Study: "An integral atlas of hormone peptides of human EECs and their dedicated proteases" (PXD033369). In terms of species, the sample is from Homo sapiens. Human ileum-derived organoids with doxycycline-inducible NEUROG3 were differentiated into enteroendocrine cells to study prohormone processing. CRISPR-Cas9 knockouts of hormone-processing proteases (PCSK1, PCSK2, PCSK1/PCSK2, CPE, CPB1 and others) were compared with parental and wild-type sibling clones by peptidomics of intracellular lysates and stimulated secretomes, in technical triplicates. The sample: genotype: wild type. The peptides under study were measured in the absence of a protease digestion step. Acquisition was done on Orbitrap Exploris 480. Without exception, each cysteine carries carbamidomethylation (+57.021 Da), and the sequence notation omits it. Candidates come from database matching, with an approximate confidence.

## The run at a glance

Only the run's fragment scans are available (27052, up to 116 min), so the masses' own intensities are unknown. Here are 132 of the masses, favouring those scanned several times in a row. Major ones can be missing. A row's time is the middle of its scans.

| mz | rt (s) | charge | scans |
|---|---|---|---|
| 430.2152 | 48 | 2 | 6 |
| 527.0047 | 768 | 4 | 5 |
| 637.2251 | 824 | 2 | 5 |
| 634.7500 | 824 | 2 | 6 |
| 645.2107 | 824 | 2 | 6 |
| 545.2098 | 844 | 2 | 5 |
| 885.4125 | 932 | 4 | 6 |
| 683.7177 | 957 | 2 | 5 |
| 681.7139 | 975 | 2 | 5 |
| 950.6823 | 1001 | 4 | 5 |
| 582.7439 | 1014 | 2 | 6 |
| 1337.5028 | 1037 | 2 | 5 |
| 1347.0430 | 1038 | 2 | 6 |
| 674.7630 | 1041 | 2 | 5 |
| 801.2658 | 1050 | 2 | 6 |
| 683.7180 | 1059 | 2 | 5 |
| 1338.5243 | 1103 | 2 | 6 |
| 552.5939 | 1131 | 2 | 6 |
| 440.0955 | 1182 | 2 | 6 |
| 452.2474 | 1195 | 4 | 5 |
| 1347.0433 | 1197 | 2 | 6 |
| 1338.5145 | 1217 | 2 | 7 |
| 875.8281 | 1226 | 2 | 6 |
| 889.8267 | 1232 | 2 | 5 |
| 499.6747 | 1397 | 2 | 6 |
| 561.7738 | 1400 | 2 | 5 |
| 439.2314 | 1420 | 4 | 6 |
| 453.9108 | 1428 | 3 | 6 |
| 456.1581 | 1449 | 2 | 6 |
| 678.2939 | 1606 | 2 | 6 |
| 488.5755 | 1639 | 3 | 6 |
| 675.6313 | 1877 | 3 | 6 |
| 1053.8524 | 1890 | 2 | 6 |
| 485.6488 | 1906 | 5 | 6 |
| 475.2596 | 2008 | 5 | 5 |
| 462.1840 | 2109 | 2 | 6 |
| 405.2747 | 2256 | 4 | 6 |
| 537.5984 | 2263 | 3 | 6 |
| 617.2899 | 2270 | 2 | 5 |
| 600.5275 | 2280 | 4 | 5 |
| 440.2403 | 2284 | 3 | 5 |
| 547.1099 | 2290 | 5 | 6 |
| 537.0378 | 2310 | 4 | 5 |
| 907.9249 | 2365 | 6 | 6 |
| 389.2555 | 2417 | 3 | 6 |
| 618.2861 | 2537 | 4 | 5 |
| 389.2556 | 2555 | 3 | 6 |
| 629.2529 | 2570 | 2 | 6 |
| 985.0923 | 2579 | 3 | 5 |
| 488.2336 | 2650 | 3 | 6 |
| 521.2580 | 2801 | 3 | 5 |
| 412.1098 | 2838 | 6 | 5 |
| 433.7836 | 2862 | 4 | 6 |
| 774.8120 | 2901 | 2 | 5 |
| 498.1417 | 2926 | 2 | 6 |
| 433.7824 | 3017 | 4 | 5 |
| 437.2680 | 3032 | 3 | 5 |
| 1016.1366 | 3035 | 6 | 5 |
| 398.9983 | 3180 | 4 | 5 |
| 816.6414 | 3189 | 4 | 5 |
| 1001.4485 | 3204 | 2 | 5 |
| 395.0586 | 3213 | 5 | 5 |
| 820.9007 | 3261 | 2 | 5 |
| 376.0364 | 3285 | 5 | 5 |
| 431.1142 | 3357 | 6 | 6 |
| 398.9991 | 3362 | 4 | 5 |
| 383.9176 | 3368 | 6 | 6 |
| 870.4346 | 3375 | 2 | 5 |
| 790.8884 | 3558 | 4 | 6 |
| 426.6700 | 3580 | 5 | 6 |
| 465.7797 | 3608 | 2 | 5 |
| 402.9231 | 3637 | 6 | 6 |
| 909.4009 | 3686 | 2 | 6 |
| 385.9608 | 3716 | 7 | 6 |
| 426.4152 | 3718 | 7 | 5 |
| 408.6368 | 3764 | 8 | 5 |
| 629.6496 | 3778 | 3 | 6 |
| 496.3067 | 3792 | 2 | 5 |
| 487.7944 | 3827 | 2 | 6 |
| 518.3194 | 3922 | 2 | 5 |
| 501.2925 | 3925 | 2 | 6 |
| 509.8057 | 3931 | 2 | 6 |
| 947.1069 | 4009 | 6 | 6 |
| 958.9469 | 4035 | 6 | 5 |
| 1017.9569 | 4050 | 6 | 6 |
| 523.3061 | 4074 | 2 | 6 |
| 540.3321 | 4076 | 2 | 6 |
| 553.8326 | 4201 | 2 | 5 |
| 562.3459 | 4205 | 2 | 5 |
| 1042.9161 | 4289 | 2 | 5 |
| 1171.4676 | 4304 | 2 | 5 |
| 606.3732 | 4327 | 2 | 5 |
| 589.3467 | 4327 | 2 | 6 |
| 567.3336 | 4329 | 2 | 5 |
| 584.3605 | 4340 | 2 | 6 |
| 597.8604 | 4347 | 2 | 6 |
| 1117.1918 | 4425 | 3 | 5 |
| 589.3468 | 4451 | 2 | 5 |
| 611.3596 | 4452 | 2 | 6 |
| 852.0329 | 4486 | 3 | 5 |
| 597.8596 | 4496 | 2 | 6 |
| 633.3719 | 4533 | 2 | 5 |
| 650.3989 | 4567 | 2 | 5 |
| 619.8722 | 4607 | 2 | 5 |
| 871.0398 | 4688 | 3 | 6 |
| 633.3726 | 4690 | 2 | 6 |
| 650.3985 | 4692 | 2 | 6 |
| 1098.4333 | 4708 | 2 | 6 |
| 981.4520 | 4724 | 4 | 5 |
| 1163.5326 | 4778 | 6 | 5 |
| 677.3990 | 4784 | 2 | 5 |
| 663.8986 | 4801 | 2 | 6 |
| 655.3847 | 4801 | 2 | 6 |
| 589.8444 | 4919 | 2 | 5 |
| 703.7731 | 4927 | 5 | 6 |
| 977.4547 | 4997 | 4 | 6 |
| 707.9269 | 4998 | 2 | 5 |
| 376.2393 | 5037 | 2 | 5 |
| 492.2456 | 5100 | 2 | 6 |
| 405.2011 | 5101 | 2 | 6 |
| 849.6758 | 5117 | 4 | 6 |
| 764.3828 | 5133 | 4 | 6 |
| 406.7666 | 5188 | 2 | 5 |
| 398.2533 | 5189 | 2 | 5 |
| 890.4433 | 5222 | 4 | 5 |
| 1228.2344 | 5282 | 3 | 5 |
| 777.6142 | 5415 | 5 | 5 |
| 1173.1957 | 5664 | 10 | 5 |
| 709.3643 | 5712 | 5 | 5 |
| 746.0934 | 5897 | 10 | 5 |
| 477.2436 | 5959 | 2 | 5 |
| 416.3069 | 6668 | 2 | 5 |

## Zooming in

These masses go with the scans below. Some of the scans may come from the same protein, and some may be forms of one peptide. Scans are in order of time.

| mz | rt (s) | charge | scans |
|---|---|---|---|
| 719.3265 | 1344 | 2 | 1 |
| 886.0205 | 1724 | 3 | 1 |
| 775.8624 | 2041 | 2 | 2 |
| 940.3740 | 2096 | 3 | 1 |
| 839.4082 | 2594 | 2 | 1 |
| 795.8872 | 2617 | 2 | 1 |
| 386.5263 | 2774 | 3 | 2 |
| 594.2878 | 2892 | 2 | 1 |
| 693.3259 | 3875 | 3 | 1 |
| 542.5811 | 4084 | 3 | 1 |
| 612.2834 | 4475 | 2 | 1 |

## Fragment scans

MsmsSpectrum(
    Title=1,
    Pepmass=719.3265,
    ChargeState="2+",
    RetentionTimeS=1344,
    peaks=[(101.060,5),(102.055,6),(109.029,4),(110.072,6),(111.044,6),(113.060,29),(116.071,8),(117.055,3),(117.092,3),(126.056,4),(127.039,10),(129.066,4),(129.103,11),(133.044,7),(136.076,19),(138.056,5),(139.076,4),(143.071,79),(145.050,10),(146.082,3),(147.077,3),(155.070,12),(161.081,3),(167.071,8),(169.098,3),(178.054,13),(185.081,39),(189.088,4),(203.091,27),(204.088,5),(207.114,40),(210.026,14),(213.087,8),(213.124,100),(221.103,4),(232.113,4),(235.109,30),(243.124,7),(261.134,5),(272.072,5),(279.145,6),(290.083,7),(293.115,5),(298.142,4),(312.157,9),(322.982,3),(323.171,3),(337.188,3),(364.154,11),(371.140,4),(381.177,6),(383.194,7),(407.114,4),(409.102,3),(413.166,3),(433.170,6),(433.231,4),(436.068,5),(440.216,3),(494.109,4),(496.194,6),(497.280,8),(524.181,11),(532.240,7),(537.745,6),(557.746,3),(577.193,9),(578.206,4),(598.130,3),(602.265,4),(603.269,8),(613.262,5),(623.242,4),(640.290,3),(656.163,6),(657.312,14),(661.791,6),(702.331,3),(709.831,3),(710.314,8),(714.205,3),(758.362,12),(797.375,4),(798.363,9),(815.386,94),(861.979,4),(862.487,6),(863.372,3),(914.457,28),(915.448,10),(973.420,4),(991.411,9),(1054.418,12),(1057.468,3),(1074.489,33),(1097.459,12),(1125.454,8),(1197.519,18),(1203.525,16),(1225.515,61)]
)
Candidate sequences:
* AYECVGTCRQPP: 0.90
Source protein: Left-right determination factor 1 (LEFTY1, O75610)
What each peak is: y2 (213.124), y7 (815.386), b10 (1225.515), a2 (207.114), y9 (1074.489), b2 (235.109), y8 (914.457), imm. Y (136.076), a10 (1197.519), y10 (1203.525), y5 (657.312), y6 (758.362), b9 (1097.459), b4 (524.181), b3 (364.154), y7-17 (798.363), parent-18(2+) (710.314), y4 (497.280), y1 (116.071), EC internal (290.083), imm. C(cam) (133.044), b11(2+) (661.791), imm. E (102.055), y9(2+) (537.745), EC-18 internal (272.072), b10(2+) (613.262), YE internal (293.115), y10(2+) (602.265), y7-18 (797.375), b5 (623.242), y5-17 (640.290), y3-18 (323.171), y9-17 (1057.468)

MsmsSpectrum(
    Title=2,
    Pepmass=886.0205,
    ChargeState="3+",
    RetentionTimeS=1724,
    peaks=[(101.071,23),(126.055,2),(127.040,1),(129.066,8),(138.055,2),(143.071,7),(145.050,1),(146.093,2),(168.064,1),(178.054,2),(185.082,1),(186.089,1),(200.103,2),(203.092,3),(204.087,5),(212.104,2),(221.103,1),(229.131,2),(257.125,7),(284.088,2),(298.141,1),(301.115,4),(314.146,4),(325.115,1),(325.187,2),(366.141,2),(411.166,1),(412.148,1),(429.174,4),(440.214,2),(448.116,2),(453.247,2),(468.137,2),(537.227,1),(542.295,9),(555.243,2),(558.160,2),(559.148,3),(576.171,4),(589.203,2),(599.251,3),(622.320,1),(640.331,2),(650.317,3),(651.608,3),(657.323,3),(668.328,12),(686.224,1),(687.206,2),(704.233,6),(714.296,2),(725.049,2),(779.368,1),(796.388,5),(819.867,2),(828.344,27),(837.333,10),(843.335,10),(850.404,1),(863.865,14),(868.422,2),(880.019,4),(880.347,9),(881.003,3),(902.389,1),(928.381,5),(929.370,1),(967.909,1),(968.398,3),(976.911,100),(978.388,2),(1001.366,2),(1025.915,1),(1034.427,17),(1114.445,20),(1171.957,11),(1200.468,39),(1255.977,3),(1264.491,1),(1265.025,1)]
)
Candidate sequences:
* GAQGDCDPEAPMTEGTRCCRQEM: 0.99
Source protein: Left-right determination factor 1 (LEFTY1, O75610) (or a close relative)
What each peak is: y16(2+) (976.911), y20(2+) (1200.468), y13(2+) (828.344), a2 (101.071), y18(2+) (1114.445), y17(2+) (1034.427), y14(2+) (863.865), y19(2+) (1171.957), y21(3+) (843.335), parent-17(3+) (880.347), b2 (129.066), b3 (257.125), b7 (704.233), y15(2+) (928.381), parent-18(3+) (880.019), QGD internal (301.115), b5 (429.174), b4 (314.146), y21-17(2+) (1255.977), y9(2+) (599.251), y16-17(2+) (968.398), b10 (1001.366), b6 (589.203), y11(2+) (714.296), a3 (229.131), b7-17 (687.206), GDCD internal (448.116), AQ internal (200.103), b7-18 (686.224), b5-17 (412.148), b5-18 (411.166), y21(2+) (1264.491), PEA internal (298.141), y17-17(2+) (1025.915), QG internal (186.089), y16-18(2+) (967.909)

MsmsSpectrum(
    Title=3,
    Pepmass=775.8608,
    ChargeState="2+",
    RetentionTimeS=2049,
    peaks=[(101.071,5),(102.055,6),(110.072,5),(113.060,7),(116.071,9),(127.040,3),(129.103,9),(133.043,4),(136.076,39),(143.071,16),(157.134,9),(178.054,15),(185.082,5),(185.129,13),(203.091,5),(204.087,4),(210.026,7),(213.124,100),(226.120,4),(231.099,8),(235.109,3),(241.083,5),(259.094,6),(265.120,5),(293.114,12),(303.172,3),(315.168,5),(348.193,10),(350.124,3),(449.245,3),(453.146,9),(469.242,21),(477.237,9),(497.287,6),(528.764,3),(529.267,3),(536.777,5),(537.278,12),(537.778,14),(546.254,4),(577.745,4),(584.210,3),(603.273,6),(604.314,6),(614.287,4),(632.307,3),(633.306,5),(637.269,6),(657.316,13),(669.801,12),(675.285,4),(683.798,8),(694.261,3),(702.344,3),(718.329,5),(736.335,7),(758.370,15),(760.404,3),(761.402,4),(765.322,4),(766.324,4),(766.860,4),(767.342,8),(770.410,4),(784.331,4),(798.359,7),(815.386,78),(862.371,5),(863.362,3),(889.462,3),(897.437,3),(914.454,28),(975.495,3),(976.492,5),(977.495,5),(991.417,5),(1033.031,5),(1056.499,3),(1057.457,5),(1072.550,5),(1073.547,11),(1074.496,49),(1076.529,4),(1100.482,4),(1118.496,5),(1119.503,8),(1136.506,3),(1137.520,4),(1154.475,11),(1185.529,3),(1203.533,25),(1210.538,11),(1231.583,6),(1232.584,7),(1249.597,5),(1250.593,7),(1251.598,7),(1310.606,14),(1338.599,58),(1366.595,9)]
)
Relative to scan 1, the neutral mass is about 113.07 Da heavier. Shared peaks include scan 1's y1, y2, y4, y5, y6, y7, y8 and y10. Moved by the same mass, divided by the ion's charge: that scan's b9 to 1210.538 (b10 here), b10 to 1338.599 (b11 here), b10(2+) to 669.801 (b11(2+) here), b11(2+) to 718.329 (b12(2+) here).
Candidate sequences:
* LAYECVGTCRQPP: 0.99
Source protein: Left-right determination factor 1 (LEFTY1, O75610)
What each peak is: y2 (213.124), y7 (815.386), b11 (1338.599), imm. Y (136.076), y8 (914.454), y10 (1203.533), y6 (758.370), a11 (1310.606), b2 (185.129), y5 (657.316), b11(2+) (669.801), YE internal (293.114), b10 (1210.538), b3 (348.193), a2 (157.134), y1 (116.071), y11 (1366.595), b4 (477.237), YEC internal (453.146), y11(2+) (683.798), parent-17(2+) (767.342), y7-17 (798.359), b6 (736.335), y4 (497.287), imm. E (102.055), b5 (637.269), imm. Q (101.071), b12(2+) (718.329), y9-17 (1057.457), YE-28 internal (265.120), parent-18(2+) (766.860), QP internal (226.120), imm. C(cam) (133.043), y11-17(2+) (675.285), y8-17 (897.437), AY internal (235.109), a4 (449.245), y10-18 (1185.529)

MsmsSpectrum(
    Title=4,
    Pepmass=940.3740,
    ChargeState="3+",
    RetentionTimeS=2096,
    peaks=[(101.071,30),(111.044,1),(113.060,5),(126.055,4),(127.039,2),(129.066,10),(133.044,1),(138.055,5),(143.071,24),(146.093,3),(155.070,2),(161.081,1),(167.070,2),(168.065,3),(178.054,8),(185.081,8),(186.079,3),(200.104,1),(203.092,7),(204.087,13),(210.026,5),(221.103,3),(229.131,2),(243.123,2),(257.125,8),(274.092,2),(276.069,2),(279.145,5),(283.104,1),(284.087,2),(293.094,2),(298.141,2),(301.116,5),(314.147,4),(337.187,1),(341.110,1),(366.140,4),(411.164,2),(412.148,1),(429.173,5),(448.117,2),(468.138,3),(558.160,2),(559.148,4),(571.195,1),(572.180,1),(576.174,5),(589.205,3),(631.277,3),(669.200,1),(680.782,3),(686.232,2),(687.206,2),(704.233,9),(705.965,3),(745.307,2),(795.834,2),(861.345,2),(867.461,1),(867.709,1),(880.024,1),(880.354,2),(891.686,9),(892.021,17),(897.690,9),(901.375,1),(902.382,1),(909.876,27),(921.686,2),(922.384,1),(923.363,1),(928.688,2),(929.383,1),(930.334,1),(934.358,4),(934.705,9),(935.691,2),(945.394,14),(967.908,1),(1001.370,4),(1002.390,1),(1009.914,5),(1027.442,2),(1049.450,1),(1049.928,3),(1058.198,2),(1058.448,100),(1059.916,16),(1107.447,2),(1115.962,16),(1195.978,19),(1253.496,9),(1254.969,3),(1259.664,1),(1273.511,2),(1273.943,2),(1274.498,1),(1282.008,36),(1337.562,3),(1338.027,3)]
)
Compared with scan 2, this peptide measures about 163.06 Da heavier. The peaks in common include that scan's b2, b3, b4, b5, b6, b7 and b10. Shifted by that mass, divided by the ion's charge: that scan's y9(2+) to 680.782 (y10(2+) here), y11(2+) to 795.834 (y12(2+) here), y13(2+) to 909.876 (y14(2+) here), y14(2+) to 945.394 (y15(2+) here), y15(2+) to 1009.914 (y16(2+) here).
Candidate sequences:
* GAQGDCDPEAPMTEGTRCCRQEMY: 0.99
Source protein: Left-right determination factor 1 (LEFTY1, O75610) (or a close relative)
What each peak is: y17(2+) (1058.448), y21(2+) (1282.008), a2 (101.071), y14(2+) (909.876), y19(2+) (1195.978), y18(2+) (1115.962), y15(2+) (945.394), b2 (129.066), b7 (704.233), y20(2+) (1253.496), y22(3+) (897.690), parent-17(3+) (934.705), b3 (257.125), QGD internal (301.116), b5 (429.173), y16(2+) (1009.914), b4 (314.147), parent-18(3+) (934.358), b10 (1001.370), y10(2+) (680.782), y17-17(2+) (1049.928), b6 (589.205), b7-17 (687.206), y13(2+) (861.345), y12(2+) (795.834), GDCD internal (448.117), b5-18 (411.164), a3 (229.131), y11(2+) (745.307), y18-17(2+) (1107.447), b7-18 (686.232), PEA internal (298.141), b5-17 (412.148), b9 (930.334), y17-18(2+) (1049.450), imm. C(cam) (133.044), b6-17 (572.180), b6-18 (571.195), AQ internal (200.104), y14-17(2+) (901.375)

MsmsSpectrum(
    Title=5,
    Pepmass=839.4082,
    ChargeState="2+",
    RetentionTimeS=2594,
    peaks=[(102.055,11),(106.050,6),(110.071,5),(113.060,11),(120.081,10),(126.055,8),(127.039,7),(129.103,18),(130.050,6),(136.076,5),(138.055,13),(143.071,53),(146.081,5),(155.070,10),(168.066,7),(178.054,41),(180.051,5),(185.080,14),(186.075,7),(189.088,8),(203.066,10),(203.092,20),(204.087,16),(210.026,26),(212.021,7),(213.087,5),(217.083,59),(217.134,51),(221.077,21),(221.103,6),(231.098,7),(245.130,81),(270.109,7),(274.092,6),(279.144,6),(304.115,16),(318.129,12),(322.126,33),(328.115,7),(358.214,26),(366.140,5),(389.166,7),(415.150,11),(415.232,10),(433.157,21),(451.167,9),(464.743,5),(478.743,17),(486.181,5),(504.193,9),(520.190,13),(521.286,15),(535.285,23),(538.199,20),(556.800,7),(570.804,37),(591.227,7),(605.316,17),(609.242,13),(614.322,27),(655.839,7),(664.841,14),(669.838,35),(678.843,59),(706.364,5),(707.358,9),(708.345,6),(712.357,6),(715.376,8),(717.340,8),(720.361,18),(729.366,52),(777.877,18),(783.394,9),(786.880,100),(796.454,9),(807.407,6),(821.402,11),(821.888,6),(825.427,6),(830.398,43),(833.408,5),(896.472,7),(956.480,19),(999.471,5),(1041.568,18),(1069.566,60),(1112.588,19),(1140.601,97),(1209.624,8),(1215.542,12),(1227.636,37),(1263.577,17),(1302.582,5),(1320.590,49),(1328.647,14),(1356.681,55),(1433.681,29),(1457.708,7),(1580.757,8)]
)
Candidate sequences:
* PFLGPRQCIASETDS: 0.90
Source protein: Left-right determination factor 1 (LEFTY1, O75610)
What each peak is: b14(2+) (786.880), b10 (1140.601), b2 (245.130), b9 (1069.566), SE internal (217.083), b12(2+) (678.843), b12 (1356.681), b13(2+) (729.366), a2 (217.134), y12 (1320.590), parent-18(2+) (830.398), b11 (1227.636), b10(2+) (570.804), b12-18(2+) (669.838), y3 (322.126), y13 (1433.681), b11(2+) (614.322), b3 (358.214), b9(2+) (535.285), y4-18 (433.157), y2 (221.077), y5 (538.199), b8 (956.480), a9 (1041.568), b14-18(2+) (777.877), b13-18(2+) (720.361), b8(2+) (478.743), b11-18(2+) (605.316), y11 (1263.577), y3-18 (304.115), y6 (609.242), y5-18 (520.190), SET internal (318.129), imm. E (102.055), imm. F (120.081), b4 (415.232), y2-18 (203.066), y4 (451.167), b7 (796.454), b11-18 (1209.624), y13(2+) (717.340), SE-28 internal (189.088), y14 (1580.757), ASET internal (389.166), ET internal (231.098), y6-18 (591.227), y1 (106.050), ET-18 internal (213.087), y12-18 (1302.582)

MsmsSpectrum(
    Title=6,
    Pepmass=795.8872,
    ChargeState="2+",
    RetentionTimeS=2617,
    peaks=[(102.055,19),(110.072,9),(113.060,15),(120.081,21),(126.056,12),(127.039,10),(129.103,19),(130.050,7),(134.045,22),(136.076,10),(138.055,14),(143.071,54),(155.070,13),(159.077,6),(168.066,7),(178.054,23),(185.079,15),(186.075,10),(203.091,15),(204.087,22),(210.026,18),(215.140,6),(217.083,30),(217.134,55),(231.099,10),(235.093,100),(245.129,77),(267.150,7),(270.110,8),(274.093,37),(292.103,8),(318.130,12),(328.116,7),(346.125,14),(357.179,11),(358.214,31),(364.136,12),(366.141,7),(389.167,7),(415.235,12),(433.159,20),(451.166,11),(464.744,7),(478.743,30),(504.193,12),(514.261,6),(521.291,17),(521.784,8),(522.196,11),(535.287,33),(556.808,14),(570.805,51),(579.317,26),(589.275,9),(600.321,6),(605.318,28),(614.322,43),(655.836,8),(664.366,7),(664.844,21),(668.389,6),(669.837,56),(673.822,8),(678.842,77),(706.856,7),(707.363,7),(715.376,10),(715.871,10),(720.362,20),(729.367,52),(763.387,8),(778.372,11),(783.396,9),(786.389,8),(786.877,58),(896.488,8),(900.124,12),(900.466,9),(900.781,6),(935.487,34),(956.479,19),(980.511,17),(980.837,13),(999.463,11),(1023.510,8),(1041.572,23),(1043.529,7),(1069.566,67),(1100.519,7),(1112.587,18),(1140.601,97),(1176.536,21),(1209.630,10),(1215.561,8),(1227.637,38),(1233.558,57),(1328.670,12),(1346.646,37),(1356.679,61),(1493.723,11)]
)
Against scan 5, the neutral mass is about 87.04 Da lighter. Shared peaks include scan 5's b9(2+), b10, b10(2+), b11, b11(2+), b12, b12(2+) and b13(2+). Shifted by that mass, divided by the ion's charge: that scan's y5 to 451.166 (y4 here), y11 to 1176.536 (y10 here), y12 to 1233.558 (y11 here), y13 to 1346.646 (y12 here), y13(2+) to 673.822 (y12(2+) here).
Candidate sequences:
* PFLGPRQCIASETD: 0.99
Source protein: Left-right determination factor 1 (LEFTY1, O75610)
What each peak is: y2 (235.093), b10 (1140.601), b12(2+) (678.842), b2 (245.129), b9 (1069.566), b12 (1356.679), parent-18(2+) (786.877), y11 (1233.558), b12-18(2+) (669.837), a2 (217.134), b13(2+) (729.367), b10(2+) (570.805), b11(2+) (614.322), b11 (1227.637), y12 (1346.646), b9(2+) (535.287), b3 (358.214), y2-18 (217.083), b8(2+) (478.743), b11-18(2+) (605.318), a9 (1041.572), y1 (134.045), y10 (1176.536), imm. F (120.081), b13-18(2+) (720.362), y4-18 (433.159), b8 (956.479), imm. E (102.055), y3-18 (346.125), b4 (415.235), SET internal (318.130), y3 (364.136), y5-18 (504.193), y4 (451.166), y13 (1493.723), b11-18 (1209.630), ET internal (231.099), y12(2+) (673.822), ASET internal (389.167), AS internal (159.077), b6 (668.389)

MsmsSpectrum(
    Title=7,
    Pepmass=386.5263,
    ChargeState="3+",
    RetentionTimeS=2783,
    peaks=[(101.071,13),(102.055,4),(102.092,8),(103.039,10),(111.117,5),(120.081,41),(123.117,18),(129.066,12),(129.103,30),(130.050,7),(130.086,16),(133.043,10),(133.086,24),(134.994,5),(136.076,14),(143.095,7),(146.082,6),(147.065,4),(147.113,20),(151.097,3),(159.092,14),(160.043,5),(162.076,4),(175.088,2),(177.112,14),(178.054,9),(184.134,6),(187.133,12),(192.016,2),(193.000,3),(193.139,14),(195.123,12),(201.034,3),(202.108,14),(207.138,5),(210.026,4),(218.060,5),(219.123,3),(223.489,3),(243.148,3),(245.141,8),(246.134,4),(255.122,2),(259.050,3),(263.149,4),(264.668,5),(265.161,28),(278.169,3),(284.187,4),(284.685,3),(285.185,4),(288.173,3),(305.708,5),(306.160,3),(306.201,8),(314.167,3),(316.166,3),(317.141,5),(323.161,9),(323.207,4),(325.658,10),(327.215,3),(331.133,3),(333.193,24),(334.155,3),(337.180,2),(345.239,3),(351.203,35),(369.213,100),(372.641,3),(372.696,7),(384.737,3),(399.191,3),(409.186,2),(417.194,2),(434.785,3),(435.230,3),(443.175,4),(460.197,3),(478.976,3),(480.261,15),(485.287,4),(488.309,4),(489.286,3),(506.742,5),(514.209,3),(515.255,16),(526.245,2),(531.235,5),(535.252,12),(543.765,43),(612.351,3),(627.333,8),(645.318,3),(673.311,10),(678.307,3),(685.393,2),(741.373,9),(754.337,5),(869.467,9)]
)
Candidate sequences:
* AGCKNFFWK: 0.99
Source protein: Somatostatin (SST, P61278)
What each peak is: y8(2+) (543.765), imm. F (120.081), y1-18 (129.103), y2 (333.193), y1 (147.113), y7(2+) (515.255), y1-17 (130.086), y3 (480.261), imm. W (159.092), a2 (101.071), y8-17(2+) (535.252), b2 (129.066), imm. C(cam) (133.043), y6 (869.467), y5 (741.373), y4 (627.333), b5 (531.235), y7-17(2+) (506.742), b6 (678.307), y2-17 (316.166), b5-17 (514.209), GCKN internal (460.197), y4(2+) (314.167), b4 (417.194), NFF internal (409.186)

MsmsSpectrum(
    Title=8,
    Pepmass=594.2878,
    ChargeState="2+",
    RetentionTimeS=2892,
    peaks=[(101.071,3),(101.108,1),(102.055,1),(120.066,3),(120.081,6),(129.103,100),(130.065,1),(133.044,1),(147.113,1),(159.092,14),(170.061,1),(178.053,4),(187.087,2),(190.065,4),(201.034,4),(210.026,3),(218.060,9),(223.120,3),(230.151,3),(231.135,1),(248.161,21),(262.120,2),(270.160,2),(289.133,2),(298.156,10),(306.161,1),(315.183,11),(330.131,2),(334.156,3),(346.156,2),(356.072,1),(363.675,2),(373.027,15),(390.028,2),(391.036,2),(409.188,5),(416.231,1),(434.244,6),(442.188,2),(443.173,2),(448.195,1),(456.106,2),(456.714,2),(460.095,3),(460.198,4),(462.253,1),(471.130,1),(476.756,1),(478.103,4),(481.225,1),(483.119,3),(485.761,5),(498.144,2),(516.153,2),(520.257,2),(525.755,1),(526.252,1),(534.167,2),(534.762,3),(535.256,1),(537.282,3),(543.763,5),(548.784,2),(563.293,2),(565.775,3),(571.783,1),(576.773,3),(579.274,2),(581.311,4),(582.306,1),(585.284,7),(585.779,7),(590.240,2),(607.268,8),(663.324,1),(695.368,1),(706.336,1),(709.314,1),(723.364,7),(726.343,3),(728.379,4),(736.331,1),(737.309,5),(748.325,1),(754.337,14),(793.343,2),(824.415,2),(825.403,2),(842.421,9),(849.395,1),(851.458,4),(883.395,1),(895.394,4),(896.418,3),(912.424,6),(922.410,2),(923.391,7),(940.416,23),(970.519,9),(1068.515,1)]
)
Candidate sequences:
* GCKNFFWKT: 0.99
Source protein: Somatostatin (SST, P61278)
What each peak is: b7 (940.416), y2 (248.161), b6 (754.337), imm. W (159.092), WK internal (315.183), y7 (970.519), y6 (842.421), b2 (218.060), b5 (607.268), b7-17 (923.391), parent-17(2+) (585.779), parent-18(2+) (585.284), a7 (912.424), y3 (434.244), imm. F (120.081), b6-17 (737.309), NFF internal (409.188), y7(2+) (485.761), b4 (460.198), y4 (581.311), y5 (728.379), a2 (190.065), y1 (120.066), y8(2+) (565.775), y2-18 (230.151), FW internal (334.156), KNFF internal (537.282), a6 (726.343), b8(2+) (534.762), y6-18 (824.415), NF internal (262.120), a5 (579.274), b3 (346.156), b7-18 (922.410), b5-17 (590.240), b4-18 (442.188), y6-17 (825.403), b4-17 (443.173), CK internal (289.133), y7-18(2+) (476.756), y2-17 (231.135), b8-17(2+) (526.252), b8-18(2+) (525.755), y1-18 (102.055), FFW internal (481.225), imm. K (101.108), b6-18 (736.331), y3-18 (416.231), imm. C(cam) (133.044), FW-28 internal (306.161), FWK internal (462.253), b8 (1068.515)

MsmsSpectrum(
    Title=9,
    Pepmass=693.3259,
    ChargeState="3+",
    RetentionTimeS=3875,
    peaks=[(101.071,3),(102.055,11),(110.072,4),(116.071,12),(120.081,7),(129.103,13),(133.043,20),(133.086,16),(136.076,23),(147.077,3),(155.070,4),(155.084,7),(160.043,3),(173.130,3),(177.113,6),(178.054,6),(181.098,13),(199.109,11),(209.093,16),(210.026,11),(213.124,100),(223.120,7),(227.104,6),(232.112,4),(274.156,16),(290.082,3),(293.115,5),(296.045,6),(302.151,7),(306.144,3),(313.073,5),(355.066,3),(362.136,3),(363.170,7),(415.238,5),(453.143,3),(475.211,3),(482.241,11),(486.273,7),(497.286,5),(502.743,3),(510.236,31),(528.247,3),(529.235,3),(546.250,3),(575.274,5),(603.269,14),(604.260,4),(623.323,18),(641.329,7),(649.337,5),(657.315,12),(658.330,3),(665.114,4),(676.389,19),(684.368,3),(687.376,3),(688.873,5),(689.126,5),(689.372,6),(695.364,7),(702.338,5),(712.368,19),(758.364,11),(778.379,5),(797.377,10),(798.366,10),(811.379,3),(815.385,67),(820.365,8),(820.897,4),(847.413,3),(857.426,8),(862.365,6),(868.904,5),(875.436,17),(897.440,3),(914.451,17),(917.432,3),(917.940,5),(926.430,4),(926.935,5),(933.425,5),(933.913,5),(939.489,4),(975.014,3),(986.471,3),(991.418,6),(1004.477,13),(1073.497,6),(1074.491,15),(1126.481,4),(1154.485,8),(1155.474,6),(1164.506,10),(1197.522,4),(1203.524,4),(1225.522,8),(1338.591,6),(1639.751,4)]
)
Compared with scan 3, this peptide measures about 527.25 Da heavier. Shared peaks include that scan's y1, y2, y4, y5, y6, y7, y8 and y10. Shifted by that mass, divided by the ion's charge: scan 3's b2 to 712.368 (b7 here), b3 to 875.436 (b8 here), b4 to 1004.477 (b9 here), b5 to 1164.506 (b10 here), b11(2+) to 933.425 (b16(2+) here).
Candidate sequences:
* EPPGFLAYECVGTCRQPP: 0.99
Source protein: Left-right determination factor 1 (LEFTY1, O75610)
What each peak is: y2 (213.124), y7 (815.385), b5-18 (510.236), imm. Y (136.076), imm. C(cam) (133.043), b7 (712.368), b6-18 (623.323), b8 (875.436), y8 (914.451), b2-18 (209.093), y9 (1074.491), b9 (1004.477), y5 (657.315), y1 (116.071), a2 (199.109), a1 (102.055), y6 (758.364), y7-17 (798.366), y7-18 (797.377), b10 (1164.506), b8-18 (857.426), PGFLA internal (486.273), imm. F (120.081), PGF internal (302.151), b6 (641.329), b4-18 (363.170), b2 (227.104), y16(2+) M+1 (926.935), y4 (497.286), y16-18(2+) M+1 (917.940), b16(2+) (933.425), YE internal (293.115), PGFL internal (415.238), PGFLAY internal (649.337), y15-18(2+) (868.904), y16(2+) (926.430), y10 (1203.524), GTCR internal (475.211), y16-18(2+) (917.432), b5 (528.247), YEC internal (453.143), b3-18 (306.144), y9-17(2+) (529.235), EC internal (290.082), imm. Q (101.071), TCRQ internal (546.250), b9-18 (986.471)

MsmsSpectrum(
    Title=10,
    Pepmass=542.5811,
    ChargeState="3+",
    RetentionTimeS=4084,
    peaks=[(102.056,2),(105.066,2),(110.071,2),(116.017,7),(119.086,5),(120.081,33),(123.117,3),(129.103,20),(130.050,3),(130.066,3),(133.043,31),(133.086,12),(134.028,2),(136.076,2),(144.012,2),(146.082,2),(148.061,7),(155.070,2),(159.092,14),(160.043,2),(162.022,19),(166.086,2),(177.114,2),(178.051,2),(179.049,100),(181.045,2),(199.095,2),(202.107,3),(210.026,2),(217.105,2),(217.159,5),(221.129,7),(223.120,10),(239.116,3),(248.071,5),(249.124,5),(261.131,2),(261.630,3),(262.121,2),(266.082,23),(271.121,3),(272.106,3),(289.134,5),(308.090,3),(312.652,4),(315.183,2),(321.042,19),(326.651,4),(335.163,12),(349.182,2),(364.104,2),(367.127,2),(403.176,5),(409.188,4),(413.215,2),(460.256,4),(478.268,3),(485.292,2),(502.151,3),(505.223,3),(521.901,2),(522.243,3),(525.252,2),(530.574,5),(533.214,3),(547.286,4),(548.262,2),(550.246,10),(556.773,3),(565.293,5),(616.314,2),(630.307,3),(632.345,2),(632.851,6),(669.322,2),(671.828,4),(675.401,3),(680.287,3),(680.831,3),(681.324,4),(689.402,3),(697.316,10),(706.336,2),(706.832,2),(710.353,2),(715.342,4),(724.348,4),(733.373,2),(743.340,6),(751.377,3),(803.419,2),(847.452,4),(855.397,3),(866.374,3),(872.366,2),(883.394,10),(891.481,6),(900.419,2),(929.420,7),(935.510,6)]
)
Candidate sequences:
* CKNFFWKTFTSC: 0.99
Source protein: Somatostatin (SST, P61278)
What each peak is: y1 (179.049), imm. F (120.081), a1 (133.043), y2 (266.082), imm. W (159.092), b6 (883.394), b5 (697.316), b4 (550.246), y7 (929.420), TF-28 internal (221.129), y6 (743.340), b2 (289.134), y2-18 (248.071), b3 (403.176), TF internal (249.124), b11(2+) (724.348), b10-18(2+) (671.828), NFF internal (409.188), b11-18(2+) (715.342), KTFT internal (478.268), b8(2+) (556.773), b2-17 (272.106), b9(2+) (630.307), b10(2+) (680.831), b6-17 (866.374), b2-18 (271.121), b5-17 (680.287), b4-17 (533.214), a6 (855.397), NF internal (262.121), b8-17(2+) (548.262), WK internal (315.183), y3 (367.127), a5 (669.322)

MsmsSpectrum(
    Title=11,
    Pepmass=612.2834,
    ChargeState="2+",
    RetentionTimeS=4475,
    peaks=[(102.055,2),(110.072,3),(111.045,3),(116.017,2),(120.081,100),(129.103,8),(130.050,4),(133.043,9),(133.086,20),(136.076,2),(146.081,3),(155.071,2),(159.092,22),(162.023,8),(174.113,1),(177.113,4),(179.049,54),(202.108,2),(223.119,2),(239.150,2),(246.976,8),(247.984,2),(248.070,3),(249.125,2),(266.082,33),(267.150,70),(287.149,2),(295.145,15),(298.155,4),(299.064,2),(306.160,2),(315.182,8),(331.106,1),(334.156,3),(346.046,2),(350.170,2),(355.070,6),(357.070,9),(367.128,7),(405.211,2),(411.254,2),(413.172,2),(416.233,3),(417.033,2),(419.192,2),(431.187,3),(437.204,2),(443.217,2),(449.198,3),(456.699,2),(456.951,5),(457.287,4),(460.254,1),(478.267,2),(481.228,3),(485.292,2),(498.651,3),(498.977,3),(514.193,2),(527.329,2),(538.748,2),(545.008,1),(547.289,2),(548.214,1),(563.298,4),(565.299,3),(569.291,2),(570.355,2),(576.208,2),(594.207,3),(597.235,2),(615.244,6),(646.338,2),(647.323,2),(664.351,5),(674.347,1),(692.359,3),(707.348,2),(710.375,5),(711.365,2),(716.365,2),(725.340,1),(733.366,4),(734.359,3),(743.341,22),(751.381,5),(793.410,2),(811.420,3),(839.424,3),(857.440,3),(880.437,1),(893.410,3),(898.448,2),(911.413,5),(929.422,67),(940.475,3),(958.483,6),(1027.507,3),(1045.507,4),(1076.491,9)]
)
Against scan 10, this peptide measures about 402.17 Da lighter. The peaks in common include scan 10's y1, y2, y3, y6 and y7. Shifted by that mass: that scan's b5 to 295.145 (b2 here), b6 to 481.228 (b3 here).
Candidate sequences:
* FFWKTFTSC: 0.99
Source protein: Somatostatin (SST, P61278)
What each peak is: imm. F (120.081), a2 (267.150), y7 (929.422), y1 (179.049), y2 (266.082), y6 (743.341), imm. W (159.092), b2 (295.145), imm. C(cam) (133.043), y8 (1076.491), WK internal (315.182), y3 (367.128), y5 (615.244), b7 (958.483), y7-18 (911.413), b5 (710.375), FWKT internal (563.298), b8 (1045.507), FW internal (334.156), b6 (857.440), b3 (481.228), y2-18 (248.070), b8-18 (1027.507), b7-18 (940.475), b6-18 (839.424), b5-18 (692.359), WKT internal (416.233), KTFT internal (478.267), y8(2+) (538.748), TF internal (249.125), TFTS internal (437.204), y4 (514.193), y5-18 (597.235), TFT internal (350.170), y7-17(2+) (456.699), FW-28 internal (306.160)

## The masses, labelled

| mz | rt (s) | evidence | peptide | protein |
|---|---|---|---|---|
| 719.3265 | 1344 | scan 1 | AYECVGTCRQPP | LEFTY1 |
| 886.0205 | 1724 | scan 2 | GAQGDCDPEAPMTEGTRCCRQEM | LEFTY1 (or a close relative) |
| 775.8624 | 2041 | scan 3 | LAYECVGTCRQPP | LEFTY1 |
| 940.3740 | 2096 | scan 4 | GAQGDCDPEAPMTEGTRCCRQEMY | LEFTY1 (or a close relative) |
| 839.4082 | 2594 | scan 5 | PFLGPRQCIASETDS | LEFTY1 |
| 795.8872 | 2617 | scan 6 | PFLGPRQCIASETD | LEFTY1 |
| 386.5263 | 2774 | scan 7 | AGCKNFFWK | SST |
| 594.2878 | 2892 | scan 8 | GCKNFFWKT | SST |
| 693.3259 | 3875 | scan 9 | EPPGFLAYECVGTCRQPP | LEFTY1 |
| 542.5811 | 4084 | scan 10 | CKNFFWKTFTSC | SST |
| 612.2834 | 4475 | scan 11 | FFWKTFTSC | SST |

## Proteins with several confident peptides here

- Scans 1, 2, 3, 4, 5, 6 and 9: 7 peptides of Left-right determination factor 1 (LEFTY1, O75610). These scans cover residues 246-269, 284-301 and 309-323 of its 366 residues. 2 of the peptides could also come from a close relative.
- Scans 7, 8, 10 and 11: 4 peptides of Somatostatin (SST, P61278). These scans cover residues 103-116 of its 116 residues.